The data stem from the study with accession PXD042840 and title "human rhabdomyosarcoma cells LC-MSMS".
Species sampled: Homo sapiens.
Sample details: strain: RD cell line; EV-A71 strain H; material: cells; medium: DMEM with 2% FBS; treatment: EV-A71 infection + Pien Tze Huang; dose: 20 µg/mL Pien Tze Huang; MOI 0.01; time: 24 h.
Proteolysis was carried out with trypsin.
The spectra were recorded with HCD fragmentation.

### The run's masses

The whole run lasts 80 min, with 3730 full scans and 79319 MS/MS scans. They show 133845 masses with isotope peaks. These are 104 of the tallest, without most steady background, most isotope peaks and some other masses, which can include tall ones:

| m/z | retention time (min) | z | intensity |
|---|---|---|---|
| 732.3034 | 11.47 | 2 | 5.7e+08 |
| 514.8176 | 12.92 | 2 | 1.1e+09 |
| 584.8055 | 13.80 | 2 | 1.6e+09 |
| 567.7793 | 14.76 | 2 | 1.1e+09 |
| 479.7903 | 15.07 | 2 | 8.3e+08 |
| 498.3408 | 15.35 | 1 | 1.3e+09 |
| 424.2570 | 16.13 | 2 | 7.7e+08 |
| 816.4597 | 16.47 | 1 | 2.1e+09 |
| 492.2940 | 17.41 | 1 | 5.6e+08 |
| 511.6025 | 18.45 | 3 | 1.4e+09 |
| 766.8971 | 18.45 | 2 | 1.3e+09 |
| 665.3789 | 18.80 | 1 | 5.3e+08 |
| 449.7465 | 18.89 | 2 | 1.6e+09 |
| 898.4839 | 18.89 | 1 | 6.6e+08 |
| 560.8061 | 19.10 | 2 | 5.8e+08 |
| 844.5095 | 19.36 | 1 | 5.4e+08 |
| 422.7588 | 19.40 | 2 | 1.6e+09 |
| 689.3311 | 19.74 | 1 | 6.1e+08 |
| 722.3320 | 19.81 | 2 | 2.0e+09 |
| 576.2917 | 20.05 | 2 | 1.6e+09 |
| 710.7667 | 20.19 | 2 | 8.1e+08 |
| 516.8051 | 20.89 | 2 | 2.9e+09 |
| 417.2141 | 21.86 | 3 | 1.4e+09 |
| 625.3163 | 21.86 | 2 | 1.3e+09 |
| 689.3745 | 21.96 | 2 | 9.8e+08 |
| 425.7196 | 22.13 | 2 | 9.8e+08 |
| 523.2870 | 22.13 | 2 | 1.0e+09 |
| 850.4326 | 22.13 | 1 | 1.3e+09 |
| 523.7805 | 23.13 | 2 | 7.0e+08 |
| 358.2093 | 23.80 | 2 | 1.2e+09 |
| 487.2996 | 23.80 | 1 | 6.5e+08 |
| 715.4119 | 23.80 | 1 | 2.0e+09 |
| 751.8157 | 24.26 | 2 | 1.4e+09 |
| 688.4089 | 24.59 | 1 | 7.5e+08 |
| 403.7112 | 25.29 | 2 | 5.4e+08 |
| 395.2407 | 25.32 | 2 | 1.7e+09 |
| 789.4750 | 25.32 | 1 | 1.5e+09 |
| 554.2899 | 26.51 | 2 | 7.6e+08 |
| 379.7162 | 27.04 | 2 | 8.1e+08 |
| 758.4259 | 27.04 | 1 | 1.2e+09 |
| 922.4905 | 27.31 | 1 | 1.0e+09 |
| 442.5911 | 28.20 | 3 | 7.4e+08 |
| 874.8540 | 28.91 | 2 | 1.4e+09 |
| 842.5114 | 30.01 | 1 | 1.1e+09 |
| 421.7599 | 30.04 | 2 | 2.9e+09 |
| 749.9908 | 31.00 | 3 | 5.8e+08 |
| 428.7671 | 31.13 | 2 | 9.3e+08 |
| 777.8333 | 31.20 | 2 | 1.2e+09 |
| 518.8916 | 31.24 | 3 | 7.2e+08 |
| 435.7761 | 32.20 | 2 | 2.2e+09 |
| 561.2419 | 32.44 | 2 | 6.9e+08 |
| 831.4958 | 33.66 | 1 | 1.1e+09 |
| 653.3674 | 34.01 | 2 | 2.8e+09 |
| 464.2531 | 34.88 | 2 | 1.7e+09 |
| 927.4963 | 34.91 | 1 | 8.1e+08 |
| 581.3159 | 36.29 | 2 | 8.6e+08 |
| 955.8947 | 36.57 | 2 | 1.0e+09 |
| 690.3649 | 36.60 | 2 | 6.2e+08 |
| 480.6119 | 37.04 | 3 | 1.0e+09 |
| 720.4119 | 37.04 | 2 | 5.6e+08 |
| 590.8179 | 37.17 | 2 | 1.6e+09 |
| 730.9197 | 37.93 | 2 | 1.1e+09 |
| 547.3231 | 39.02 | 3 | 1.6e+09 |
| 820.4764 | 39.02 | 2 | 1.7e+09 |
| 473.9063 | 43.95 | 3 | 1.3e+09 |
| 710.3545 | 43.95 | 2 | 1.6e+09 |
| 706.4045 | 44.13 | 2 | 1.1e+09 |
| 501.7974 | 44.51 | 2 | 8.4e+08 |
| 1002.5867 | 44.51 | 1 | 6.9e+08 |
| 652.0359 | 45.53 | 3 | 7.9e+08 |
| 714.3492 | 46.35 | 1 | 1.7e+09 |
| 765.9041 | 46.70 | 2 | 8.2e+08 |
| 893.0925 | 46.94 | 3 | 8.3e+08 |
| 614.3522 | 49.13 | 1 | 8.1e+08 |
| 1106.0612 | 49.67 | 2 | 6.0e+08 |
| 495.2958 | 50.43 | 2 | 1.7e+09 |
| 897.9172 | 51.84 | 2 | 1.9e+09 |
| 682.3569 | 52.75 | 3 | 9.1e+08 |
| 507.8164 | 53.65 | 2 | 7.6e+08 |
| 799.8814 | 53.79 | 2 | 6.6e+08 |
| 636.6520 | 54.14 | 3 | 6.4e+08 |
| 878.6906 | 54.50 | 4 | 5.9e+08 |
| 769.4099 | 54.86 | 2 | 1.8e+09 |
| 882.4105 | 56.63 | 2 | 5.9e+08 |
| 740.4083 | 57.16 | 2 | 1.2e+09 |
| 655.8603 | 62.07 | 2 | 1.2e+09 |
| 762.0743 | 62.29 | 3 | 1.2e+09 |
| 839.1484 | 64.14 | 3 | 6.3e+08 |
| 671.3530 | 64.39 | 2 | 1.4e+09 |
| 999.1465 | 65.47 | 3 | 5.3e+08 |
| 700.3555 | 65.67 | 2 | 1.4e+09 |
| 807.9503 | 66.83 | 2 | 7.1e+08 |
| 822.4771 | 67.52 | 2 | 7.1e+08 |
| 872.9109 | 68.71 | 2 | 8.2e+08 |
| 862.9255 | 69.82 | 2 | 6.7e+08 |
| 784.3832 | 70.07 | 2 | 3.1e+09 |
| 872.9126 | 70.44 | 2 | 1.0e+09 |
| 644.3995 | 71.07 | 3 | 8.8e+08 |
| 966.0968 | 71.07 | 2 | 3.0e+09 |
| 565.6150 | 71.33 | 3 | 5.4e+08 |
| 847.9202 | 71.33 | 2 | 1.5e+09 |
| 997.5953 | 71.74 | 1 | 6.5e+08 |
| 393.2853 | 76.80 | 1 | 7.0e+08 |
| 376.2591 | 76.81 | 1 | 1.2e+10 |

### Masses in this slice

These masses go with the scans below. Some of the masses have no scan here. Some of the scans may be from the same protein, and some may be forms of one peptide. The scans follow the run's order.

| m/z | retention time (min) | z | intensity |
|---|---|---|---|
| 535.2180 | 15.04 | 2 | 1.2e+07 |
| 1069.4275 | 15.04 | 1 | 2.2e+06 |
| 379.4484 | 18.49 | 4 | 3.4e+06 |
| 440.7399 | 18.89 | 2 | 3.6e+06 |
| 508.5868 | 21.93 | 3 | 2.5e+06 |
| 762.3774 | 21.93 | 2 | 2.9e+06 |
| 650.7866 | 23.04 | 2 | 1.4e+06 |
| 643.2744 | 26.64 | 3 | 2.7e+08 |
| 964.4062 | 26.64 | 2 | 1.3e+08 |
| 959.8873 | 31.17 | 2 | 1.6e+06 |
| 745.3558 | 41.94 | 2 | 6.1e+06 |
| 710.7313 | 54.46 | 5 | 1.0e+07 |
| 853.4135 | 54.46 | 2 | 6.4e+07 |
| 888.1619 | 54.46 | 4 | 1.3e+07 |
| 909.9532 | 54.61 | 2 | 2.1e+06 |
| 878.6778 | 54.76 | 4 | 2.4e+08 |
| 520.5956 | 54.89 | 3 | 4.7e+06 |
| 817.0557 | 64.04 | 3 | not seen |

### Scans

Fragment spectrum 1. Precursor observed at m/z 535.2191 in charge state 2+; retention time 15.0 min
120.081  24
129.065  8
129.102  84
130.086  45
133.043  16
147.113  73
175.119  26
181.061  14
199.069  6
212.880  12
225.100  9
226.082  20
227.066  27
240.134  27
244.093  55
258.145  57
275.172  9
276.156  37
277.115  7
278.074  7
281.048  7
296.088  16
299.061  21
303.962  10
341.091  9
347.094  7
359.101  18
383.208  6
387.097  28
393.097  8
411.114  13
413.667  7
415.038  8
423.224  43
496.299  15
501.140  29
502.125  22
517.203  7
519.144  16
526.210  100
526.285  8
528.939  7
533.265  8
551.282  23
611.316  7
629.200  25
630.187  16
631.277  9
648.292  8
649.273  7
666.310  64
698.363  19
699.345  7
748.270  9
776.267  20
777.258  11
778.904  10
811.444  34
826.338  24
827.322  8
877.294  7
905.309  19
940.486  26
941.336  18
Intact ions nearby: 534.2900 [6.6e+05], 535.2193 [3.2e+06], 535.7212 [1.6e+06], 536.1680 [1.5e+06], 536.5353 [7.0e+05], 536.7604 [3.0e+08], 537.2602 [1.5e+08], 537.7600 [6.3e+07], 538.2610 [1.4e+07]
Peak identities: y1 147.11; y2 276.16; y3 423.22; y4 551.28; y5 666.31; y6 826.34; b2 244.09; b4 519.14; y1-H2O 129.10; y1-NH3 130.09; y2-H2O 258.15; y4-H2O 533.27; y5-H2O 648.29; b2-H2O 226.08; b2-NH3 227.07; b3-NH3 387.10; b4-H2O 501.14; b4-NH3 502.13; b5-H2O 629.20; b5-NH3 630.19; b6-H2O 776.27; b6-NH3 777.26; b7-H2O 905.31; parent-H2O++ 526.21; F immonium 120.08; C(cam) immonium 133.04
Proposed peptide: QN[Deamidated]C[Carbamidomethyl]DQFEK
Probability correct: 99%

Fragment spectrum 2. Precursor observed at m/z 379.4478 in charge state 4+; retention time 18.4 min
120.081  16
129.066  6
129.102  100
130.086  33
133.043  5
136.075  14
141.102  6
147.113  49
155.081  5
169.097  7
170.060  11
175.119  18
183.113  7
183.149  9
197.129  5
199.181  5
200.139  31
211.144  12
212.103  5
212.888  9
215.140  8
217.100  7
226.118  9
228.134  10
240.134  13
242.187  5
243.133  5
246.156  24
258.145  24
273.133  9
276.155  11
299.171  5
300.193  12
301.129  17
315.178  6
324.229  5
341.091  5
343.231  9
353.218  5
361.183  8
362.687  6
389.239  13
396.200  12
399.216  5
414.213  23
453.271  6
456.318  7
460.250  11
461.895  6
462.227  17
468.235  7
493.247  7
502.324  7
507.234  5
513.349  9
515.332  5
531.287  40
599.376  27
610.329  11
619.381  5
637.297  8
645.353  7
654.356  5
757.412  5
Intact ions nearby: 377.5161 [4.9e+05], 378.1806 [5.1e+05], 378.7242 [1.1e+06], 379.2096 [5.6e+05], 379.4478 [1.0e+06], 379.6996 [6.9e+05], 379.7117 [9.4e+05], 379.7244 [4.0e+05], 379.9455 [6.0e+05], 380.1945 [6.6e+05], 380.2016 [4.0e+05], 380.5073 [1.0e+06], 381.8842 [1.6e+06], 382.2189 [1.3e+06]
Peak identities: y1 147.11; y2 276.16; y3 389.24; y4 502.32; y5 599.38; y5++ 300.19; y10++ 637.30; b2 242.19; b3 353.22; b8++ 507.23; y1-H2O 129.10; y1-NH3 130.09; y2-H2O 258.15; internal-PLL 324.23; internal-PLLE 453.27; C(cam) immonium 133.04
Proposed peptide: LKE[Dehydrated]C[Carbamidomethyl]C[Carbamidomethyl]DKPLLEK
Probability correct: 60%
Could also be: LKEC[Carbamidomethyl]C[Carbamidomethyl]D[Dehydrated]KPLLEK, 30%
The peaks do not settle the modification site.

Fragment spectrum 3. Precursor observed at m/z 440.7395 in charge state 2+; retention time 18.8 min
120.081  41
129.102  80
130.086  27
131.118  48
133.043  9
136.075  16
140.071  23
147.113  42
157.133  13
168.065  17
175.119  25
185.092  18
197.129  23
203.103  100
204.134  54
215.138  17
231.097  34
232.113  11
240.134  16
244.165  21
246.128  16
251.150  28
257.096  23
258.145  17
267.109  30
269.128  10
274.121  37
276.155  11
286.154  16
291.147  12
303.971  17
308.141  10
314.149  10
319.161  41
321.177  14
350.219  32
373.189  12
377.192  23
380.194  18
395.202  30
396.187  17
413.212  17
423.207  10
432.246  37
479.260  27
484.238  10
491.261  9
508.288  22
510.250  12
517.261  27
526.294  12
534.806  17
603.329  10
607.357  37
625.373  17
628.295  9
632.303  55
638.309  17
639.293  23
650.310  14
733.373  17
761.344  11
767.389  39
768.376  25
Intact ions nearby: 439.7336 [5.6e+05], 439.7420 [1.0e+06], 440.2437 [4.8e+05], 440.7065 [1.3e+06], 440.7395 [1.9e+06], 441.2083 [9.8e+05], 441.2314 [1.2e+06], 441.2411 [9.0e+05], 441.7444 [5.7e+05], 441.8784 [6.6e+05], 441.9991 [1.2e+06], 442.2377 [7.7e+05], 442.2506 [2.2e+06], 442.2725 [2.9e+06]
Peak identities: nothing assigned
Proposed peptide: not identified

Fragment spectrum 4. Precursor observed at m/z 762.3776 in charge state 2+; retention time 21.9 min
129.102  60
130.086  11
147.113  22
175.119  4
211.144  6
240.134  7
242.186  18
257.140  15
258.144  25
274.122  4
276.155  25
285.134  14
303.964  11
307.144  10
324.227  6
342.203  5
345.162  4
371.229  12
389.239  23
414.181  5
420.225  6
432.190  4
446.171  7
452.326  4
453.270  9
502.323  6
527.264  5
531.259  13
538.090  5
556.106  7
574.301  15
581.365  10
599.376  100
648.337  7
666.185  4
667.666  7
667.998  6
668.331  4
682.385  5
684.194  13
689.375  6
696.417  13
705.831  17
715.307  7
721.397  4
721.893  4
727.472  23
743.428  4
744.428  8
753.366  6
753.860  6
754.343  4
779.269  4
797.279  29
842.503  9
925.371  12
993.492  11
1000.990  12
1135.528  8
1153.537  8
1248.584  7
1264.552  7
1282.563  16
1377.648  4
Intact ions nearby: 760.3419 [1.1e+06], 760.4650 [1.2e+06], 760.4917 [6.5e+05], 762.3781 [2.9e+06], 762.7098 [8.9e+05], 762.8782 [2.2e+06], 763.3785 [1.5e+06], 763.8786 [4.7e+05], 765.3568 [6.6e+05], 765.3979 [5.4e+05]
Peak identities: y1 147.11; y2 276.16; y3 389.24; y4 502.32; y5 599.38; y6 727.47; y7 842.50; y8 993.49; y10 1282.56; y11++ 705.83; b2 242.19; b3 371.23; b4 531.26; b6 797.28; b7 925.37; b10 1248.58; b11 1377.65; y1-H2O 129.10; y1-NH3 130.09; y2-H2O 258.14; y5-H2O 581.37; y10-H2O 1264.55; b6-H2O 779.27; parent-H2O++ 753.37; parent-NH3++ 753.86; internal-PL 211.14; internal-PLL 324.23; internal-KPLL 452.33; internal-PLLE 453.27
Proposed peptide: LKEC[Carbamidomethyl]C[Trioxidation]DKPLLEK
Probability correct: 90%

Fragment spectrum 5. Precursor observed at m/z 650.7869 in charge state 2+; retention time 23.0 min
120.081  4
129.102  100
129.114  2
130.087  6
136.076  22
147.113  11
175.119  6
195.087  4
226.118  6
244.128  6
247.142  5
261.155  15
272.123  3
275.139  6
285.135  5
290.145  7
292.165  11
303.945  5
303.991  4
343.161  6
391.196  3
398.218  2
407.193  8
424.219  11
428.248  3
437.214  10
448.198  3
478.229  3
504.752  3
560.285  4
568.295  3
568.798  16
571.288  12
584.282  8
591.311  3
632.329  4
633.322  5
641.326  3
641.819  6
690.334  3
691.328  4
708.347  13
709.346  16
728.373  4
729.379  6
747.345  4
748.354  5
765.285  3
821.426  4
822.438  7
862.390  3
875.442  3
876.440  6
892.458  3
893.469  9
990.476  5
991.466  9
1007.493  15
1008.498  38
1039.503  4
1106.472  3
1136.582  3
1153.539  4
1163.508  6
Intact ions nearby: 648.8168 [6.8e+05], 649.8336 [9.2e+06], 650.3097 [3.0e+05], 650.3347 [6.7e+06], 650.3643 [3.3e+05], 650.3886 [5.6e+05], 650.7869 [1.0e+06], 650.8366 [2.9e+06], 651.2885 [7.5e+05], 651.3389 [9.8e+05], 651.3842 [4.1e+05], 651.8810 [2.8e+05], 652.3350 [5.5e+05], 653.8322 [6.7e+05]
Peak identities: y1 175.12; y2 290.15; y6 765.29; y8 991.47; y9 1106.47; y10 1163.51; b2 195.09; R immonium 129.11
Proposed peptide: HGDLLEC[Carbamidomethyl]ADDR
Probability correct: 70%

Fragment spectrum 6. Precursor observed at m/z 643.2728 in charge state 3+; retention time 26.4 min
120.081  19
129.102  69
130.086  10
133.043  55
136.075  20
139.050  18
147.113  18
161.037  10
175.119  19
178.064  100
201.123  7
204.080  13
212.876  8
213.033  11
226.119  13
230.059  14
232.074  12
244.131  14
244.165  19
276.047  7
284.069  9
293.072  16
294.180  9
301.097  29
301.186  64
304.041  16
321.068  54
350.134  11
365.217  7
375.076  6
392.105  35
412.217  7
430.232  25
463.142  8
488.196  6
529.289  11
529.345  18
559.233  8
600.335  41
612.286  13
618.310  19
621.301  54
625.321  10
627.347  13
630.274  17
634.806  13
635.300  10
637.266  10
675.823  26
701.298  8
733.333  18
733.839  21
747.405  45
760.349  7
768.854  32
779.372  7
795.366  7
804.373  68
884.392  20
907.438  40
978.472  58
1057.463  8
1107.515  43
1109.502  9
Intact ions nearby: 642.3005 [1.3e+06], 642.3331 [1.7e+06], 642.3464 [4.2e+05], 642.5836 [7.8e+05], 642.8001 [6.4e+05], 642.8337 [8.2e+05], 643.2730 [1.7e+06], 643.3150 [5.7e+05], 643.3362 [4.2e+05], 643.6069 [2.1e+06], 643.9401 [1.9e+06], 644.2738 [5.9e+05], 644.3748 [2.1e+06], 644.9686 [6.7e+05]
Peak identities: y1 147.11; y2 244.17; y3 301.19; y4 430.23; y6 600.34; y7 747.41; y8 907.44; y9 978.47; y10 1107.52; y11++ 618.31; y12++ 675.82; y13++ 733.33; y14++ 768.85; y15++ 804.37; y16++ 884.39; b2 321.07; b3 392.11; b4 463.14; y1-H2O 129.10; y1-NH3 130.09; y4-H2O 412.22; y14-NH3++ 760.35; y15-H2O++ 795.37; a1 133.04; a2 293.07; parent-H2O+++ 637.27; internal-C[Carbamidomethyl]A-CO 204.08; internal-C[Carbamidomethyl]A 232.07; internal-DK 244.13; internal-DDKE 488.20; F immonium 120.08; y13++ M+1 733.84
Proposed peptide: C[Carbamidomethyl]C[Carbamidomethyl]AADDKEAC[Carbamidomethyl]FAVEGPK
Probability correct: 99%

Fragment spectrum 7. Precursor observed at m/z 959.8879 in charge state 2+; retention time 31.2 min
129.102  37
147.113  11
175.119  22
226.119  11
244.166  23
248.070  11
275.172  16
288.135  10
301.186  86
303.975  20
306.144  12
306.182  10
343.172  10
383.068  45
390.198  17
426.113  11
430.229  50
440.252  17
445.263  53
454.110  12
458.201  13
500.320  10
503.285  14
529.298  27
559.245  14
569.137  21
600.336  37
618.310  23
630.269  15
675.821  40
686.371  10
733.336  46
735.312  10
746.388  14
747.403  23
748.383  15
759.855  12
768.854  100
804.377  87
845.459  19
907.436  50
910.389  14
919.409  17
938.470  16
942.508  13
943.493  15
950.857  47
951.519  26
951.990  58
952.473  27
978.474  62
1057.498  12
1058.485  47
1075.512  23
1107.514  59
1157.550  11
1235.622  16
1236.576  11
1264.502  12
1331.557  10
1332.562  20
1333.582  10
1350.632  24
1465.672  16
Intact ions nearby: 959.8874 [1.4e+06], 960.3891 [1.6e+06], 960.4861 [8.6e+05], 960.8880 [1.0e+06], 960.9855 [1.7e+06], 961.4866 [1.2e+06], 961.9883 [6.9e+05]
Against scan 6, this peptide measures about 9.04 Da lighter. Shared peaks include scan 6's y8, y9, y10, y11++, y12++, y13++, y14++ and y15++. Moved by the same mass: that scan's b3 to 383.07, b4 to 454.11.
Peak identities: y1 147.11; y2 244.17; y3 301.19; y4 430.23; y5 529.30; y6 600.34; y7 747.40; y8 907.44; y9 978.47; y10 1107.51; y11 1235.62; y11++ 618.31; y12 1350.63; y12++ 675.82; y13 1465.67; y13++ 733.34; y14++ 768.85; y15++ 804.38; b3 383.07; b4 454.11; b5 569.14; y1-H2O 129.10; y14-H2O++ 759.86; a4 426.11
Proposed peptide: C[Trioxidation]C[Carbamidomethyl]AADDKEAC[Carbamidomethyl]FAVEGPK
Probability correct: 90%

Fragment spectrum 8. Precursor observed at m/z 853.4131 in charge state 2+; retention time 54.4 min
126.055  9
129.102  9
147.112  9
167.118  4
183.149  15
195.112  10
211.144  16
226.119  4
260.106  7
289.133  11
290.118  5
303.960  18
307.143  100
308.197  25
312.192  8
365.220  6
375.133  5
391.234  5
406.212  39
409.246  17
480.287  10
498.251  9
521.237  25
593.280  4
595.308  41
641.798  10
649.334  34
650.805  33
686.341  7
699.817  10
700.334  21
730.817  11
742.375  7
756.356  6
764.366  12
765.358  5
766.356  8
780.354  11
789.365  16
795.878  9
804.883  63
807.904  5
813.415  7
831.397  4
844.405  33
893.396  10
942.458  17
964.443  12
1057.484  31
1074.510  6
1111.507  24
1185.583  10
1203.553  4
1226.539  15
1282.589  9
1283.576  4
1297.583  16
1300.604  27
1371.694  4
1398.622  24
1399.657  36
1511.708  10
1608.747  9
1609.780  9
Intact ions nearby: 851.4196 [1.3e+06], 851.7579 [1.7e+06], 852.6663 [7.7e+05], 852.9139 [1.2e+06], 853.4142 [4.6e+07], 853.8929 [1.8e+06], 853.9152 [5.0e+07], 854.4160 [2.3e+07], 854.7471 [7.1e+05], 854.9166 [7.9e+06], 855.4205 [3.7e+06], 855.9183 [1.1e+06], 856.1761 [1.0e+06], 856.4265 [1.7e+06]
Peak identities: y1 147.11; y2 307.14; y3 406.21; y4 521.24; y5 649.33; y6 764.37; y7 893.40; y8 964.44; y9 1111.51; y10 1226.54; y11 1297.58; y12 1398.62; y12++ 699.82; y13 1511.71; y13++ 756.36; y14 1608.75; y14++ 804.88; b2 195.11; b3 308.20; b4 409.25; b5 480.29; b6 595.31; b7 742.38; b8 813.42; b9 942.46; b10 1057.48; b11 1185.58; b12 1300.60; b12++ 650.81; b13 1399.66; b13++ 700.33; b14++ 780.35; y1-H2O 129.10; y2-H2O 289.13; y2-NH3 290.12; y14-H2O++ 795.88; b4-H2O 391.23; b12-H2O 1282.59; b12-NH3 1283.58; b12-H2O++ 641.80; a2 167.12; parent-H2O++ 844.41; internal-PL-CO 183.15; internal-PL 211.14; internal-VC[Carbamidomethyl] 260.11; internal-PLT 312.19; internal-DVC[Carbamidomethyl] 375.13
Proposed peptide: PPLTADFAEDKDVC[Carbamidomethyl]K
Probability correct: 99%

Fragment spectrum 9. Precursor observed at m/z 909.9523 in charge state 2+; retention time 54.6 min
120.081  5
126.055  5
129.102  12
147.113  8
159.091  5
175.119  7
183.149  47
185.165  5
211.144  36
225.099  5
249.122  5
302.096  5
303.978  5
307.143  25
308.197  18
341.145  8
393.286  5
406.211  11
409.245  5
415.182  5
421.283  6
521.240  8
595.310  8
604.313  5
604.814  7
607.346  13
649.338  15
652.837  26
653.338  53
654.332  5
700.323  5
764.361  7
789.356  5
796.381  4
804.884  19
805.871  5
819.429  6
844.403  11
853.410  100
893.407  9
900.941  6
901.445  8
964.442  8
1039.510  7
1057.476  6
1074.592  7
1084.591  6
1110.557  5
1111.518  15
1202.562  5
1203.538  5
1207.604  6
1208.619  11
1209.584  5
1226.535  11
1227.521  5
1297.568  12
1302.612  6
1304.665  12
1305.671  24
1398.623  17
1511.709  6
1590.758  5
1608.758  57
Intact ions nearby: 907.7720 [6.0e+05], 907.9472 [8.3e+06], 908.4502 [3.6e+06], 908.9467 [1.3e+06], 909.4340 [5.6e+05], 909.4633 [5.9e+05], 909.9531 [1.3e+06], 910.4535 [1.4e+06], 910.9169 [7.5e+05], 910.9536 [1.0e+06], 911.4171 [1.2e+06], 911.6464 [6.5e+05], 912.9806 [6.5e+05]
Compared with scan 8, the neutral mass is about 113.08 Da heavier. Shared peaks include that scan's y8, y9, y10, y11, y12, y13, y14 and y14++. Moved by the same mass: that scan's b2 to 308.20 (b3 here), b3 to 421.28 (b4 here).
Peak identities: y1 147.11; y2 307.14; y3 406.21; y4 521.24; y5 649.34; y6 764.36; y7 893.41; y8 964.44; y9 1111.52; y10 1226.54; y11 1297.57; y12 1398.62; y13 1511.71; y14 1608.76; y14++ 804.88; y15++ 853.41; b2 211.14; b3 308.20; b4 421.28; y1-H2O 129.10; y14-H2O 1590.76; y15-H2O++ 844.40; a2 183.15; a4 393.29; parent-H2O++ 900.94; parent-NH3++ 901.45; internal-PPLT 409.25; internal-PPLTAD 595.31; F immonium 120.08
Proposed peptide: LPPLTADFAEDKDVC[Carbamidomethyl]K
Probability correct: 99%

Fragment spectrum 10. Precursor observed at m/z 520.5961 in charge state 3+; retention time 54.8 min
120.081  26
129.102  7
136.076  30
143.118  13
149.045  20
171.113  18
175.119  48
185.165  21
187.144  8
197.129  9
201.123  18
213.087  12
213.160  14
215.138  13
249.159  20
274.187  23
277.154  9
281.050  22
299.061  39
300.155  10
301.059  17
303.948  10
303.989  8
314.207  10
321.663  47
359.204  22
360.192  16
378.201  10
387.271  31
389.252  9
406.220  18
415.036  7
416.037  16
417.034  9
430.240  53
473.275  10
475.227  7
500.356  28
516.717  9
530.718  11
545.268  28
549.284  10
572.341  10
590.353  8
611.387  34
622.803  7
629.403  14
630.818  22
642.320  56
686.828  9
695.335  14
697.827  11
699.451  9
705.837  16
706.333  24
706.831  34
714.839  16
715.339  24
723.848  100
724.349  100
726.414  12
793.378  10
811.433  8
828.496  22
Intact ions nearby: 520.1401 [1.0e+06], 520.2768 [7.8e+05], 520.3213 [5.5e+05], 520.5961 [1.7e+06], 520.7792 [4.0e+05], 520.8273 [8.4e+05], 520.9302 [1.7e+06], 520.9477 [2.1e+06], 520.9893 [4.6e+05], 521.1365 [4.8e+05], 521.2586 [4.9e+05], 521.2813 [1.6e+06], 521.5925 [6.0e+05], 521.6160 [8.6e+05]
Peak identities: y1 175.12; y2 274.19; y3 387.27; y4 500.36; y10++ 630.82; y11++ 695.34; y12++ 723.85; b2 171.11; b3 300.16; y11-NH3++ 686.83; y12-H2O++ 714.84; y12-NH3++ 715.34; a2 143.12; F immonium 120.08; Y immonium 136.08; y12++ M+1 724.35
Proposed peptide: LGEY[Phospho]GFQNALIVR
Probability correct: 85%

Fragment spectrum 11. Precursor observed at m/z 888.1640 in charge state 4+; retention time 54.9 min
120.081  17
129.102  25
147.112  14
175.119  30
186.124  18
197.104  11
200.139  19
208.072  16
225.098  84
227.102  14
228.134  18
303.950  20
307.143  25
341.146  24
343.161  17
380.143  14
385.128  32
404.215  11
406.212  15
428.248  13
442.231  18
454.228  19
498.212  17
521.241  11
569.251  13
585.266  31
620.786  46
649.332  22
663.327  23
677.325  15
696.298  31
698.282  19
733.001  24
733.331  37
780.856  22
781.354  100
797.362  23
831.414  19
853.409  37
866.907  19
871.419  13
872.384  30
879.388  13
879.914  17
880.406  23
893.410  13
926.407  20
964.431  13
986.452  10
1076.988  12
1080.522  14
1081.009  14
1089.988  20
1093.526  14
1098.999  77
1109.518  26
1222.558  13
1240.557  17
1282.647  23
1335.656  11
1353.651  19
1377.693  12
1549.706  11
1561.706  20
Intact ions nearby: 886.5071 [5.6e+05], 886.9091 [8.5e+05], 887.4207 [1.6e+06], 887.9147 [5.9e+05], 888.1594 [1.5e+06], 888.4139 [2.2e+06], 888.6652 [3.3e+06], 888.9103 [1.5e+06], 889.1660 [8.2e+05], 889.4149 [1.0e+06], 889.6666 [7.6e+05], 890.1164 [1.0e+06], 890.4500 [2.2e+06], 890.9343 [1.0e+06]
Relative to scan 9, the neutral mass is about 1730.74 Da heavier. Recurring here: scan 9's y1, y2, y3, y4, y5, y7, y8 and y15++.
Peak identities: y1 147.11; y2 307.14; y3 406.21; y4 521.24; y5 649.33; y7 893.41; y8 964.43; y15++ 853.41; y19++ 1099.00; y19+++ 733.00; b2 225.10; b3 385.13; b4 498.21; b5 569.25; b7 797.36; b8 926.41; b10++ 585.27; b11 1240.56; b11++ 620.79; b12 1353.65; b12++ 677.33; y1-H2O 129.10; y19-H2O++ 1089.99; b11-H2O 1222.56; a2 197.10; internal-NL-CO 200.14; internal-NL 228.13; internal-KDAI 428.25; F immonium 120.08; y19+++ M+1 733.33
Proposed peptide: SHC[Carbamidomethyl]IAEVEKDAIPENLPPLTADFAEDKDVC[Carbamidomethyl]K with a potassium ion in place of a proton (+37.956 Da) (unlocalised)
Probability correct: 90%

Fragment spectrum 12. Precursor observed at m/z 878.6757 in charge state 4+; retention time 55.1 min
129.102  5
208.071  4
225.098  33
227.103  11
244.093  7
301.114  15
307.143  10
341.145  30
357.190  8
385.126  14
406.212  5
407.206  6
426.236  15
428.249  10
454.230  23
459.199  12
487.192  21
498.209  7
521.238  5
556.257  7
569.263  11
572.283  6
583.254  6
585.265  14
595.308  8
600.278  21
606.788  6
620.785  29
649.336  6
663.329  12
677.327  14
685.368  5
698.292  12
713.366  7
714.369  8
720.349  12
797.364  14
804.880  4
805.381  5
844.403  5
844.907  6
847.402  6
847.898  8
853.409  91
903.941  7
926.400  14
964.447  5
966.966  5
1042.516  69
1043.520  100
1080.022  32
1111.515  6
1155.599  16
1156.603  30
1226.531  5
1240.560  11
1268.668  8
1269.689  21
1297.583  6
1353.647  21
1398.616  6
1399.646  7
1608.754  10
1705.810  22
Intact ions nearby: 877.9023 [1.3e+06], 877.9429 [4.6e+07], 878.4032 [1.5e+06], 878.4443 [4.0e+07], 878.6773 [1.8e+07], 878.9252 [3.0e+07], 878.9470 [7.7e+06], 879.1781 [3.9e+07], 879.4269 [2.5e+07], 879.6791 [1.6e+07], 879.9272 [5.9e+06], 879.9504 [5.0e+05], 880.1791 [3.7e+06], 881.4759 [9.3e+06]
Relative to scan 11, this peptide measures about 37.95 Da lighter. Recurring here: scan 11's b12, b12++, y2, y3, y4, y5, y8 and y15++. Moved by the same mass, divided by the ion's charge: that scan's y19++ to 1080.02, y19+++ to 720.35.
Peak identities: y2 307.14; y3 406.21; y4 521.24; y5 649.34; y8 964.45; y9 1111.52; y9++ 556.26; y10 1226.53; y11 1297.58; y12 1398.62; y14 1608.75; y14++ 804.88; y15 1705.81; y15++ 853.41; y17++ 966.97; y19++ 1080.02; y19+++ 720.35; b2 225.10; b3 385.13; b4 498.21; b6 698.29; b7 797.36; b8 926.40; b10++ 585.27; b11 1240.56; b11++ 620.79; b12 1353.65; b12++ 677.33; b15++ 847.40; b16++ 903.94; y1-H2O 129.10; y15-H2O++ 844.40; y15-NH3++ 844.91; internal-PE 227.10; internal-EN 244.09; internal-PEN 341.15; internal-KDAI 428.25; internal-IPEN 454.23; internal-PPLTAD 595.31; y14++ M+1 805.38; b15++ M+1 847.90
Proposed peptide: SHC[Carbamidomethyl]IAEVEKDAIPENLPPLTADFAEDKDVC[Carbamidomethyl]K
Probability correct: 99%

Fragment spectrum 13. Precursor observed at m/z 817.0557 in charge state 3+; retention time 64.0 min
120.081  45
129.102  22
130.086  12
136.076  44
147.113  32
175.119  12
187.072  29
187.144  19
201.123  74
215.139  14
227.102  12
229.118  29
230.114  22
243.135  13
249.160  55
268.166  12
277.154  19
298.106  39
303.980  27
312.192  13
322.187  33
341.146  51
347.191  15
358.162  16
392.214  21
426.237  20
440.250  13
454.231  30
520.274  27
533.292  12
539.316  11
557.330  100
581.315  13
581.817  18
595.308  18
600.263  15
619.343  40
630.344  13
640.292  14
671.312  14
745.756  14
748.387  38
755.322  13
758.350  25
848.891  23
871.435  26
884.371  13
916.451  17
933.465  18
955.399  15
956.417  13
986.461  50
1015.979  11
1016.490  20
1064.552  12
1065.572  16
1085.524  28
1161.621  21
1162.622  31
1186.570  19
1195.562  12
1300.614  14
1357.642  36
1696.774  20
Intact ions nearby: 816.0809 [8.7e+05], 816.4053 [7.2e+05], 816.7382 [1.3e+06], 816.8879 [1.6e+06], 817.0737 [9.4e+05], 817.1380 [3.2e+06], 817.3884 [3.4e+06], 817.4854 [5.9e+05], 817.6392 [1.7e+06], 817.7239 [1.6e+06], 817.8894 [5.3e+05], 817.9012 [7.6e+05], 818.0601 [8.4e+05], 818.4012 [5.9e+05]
Peak identities: y1 147.11; y2 298.11; y6 755.32; y7 884.37; y8 955.40; y15 1696.77; y15++ 848.89; b2 187.07; b6 640.29; b11 1161.62; y1-H2O 129.10; y1-NH3 130.09; F immonium 120.08
Proposed peptide: DAIPENLPPLTADFAEDKDVC[Trioxidation]K
Probability correct: 40%

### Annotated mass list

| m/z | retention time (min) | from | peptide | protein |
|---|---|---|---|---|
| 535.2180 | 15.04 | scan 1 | QN[Deamidated]C[Carbamidomethyl]DQFEK | ALB of Bos taurus, a contaminant |
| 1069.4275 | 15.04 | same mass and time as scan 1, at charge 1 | QN[Deamidated]C[Carbamidomethyl]DQFEK | ALB of Bos taurus, a contaminant |
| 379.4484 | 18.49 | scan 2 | LKE[Dehydrated]C[Carbamidomethyl]C[Carbamidomethyl]DKPLLEK (site uncertain) | ALB of Bos taurus, a contaminant |
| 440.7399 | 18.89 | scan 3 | unknown | - |
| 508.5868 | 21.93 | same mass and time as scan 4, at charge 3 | LKEC[Carbamidomethyl]C[Trioxidation]DKPLLEK | ALB of Bos taurus, a contaminant |
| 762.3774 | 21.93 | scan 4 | LKEC[Carbamidomethyl]C[Trioxidation]DKPLLEK | ALB of Bos taurus, a contaminant |
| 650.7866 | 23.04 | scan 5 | HGDLLEC[Carbamidomethyl]ADDR (uncertain) | ALB of Bos taurus, a contaminant, if the peptide is right |
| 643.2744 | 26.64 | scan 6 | C[Carbamidomethyl]C[Carbamidomethyl]AADDKEAC[Carbamidomethyl]FAVEGPK | ALB of Bos taurus, a contaminant |
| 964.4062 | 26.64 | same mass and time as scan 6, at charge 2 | C[Carbamidomethyl]C[Carbamidomethyl]AADDKEAC[Carbamidomethyl]FAVEGPK | ALB of Bos taurus, a contaminant |
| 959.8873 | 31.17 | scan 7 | C[Trioxidation]C[Carbamidomethyl]AADDKEAC[Carbamidomethyl]FAVEGPK | ALB of Bos taurus, a contaminant |
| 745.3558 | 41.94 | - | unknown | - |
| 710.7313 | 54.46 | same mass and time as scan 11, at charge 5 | SHC[Carbamidomethyl]IAEVEKDAIPENLPPLTADFAEDKDVC[Carbamidomethyl]K + a potassium ion in place of a proton (+37.956 Da) (site open) | ALB of Bos taurus, a contaminant |
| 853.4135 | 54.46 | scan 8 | PPLTADFAEDKDVC[Carbamidomethyl]K | ALB of Bos taurus, a contaminant |
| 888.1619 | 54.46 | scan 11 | SHC[Carbamidomethyl]IAEVEKDAIPENLPPLTADFAEDKDVC[Carbamidomethyl]K + a potassium ion in place of a proton (+37.956 Da) (site open) | ALB of Bos taurus, a contaminant |
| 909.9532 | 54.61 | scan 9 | LPPLTADFAEDKDVC[Carbamidomethyl]K | ALB of Bos taurus, a contaminant |
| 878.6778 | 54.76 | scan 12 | SHC[Carbamidomethyl]IAEVEKDAIPENLPPLTADFAEDKDVC[Carbamidomethyl]K | ALB of Bos taurus, a contaminant |
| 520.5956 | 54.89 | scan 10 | LGEY[Phospho]GFQNALIVR | ALB of Bos taurus, a contaminant |
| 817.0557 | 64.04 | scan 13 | DAIPENLPPLTADFAEDKDVC[Trioxidation]K (only a guess) | ALB of Bos taurus, a contaminant, if the peptide is right |

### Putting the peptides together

- Scans 1, 2, 4, 6, 7, 8, 9, 10, 11 and 12: 7 peptides of Albumin (ALB, P02769, Bos taurus), a common contaminant. These scans cover residues 298-340, 413-433 and 581-597 of its 607 residues. Scans 5 and 13 may belong here too.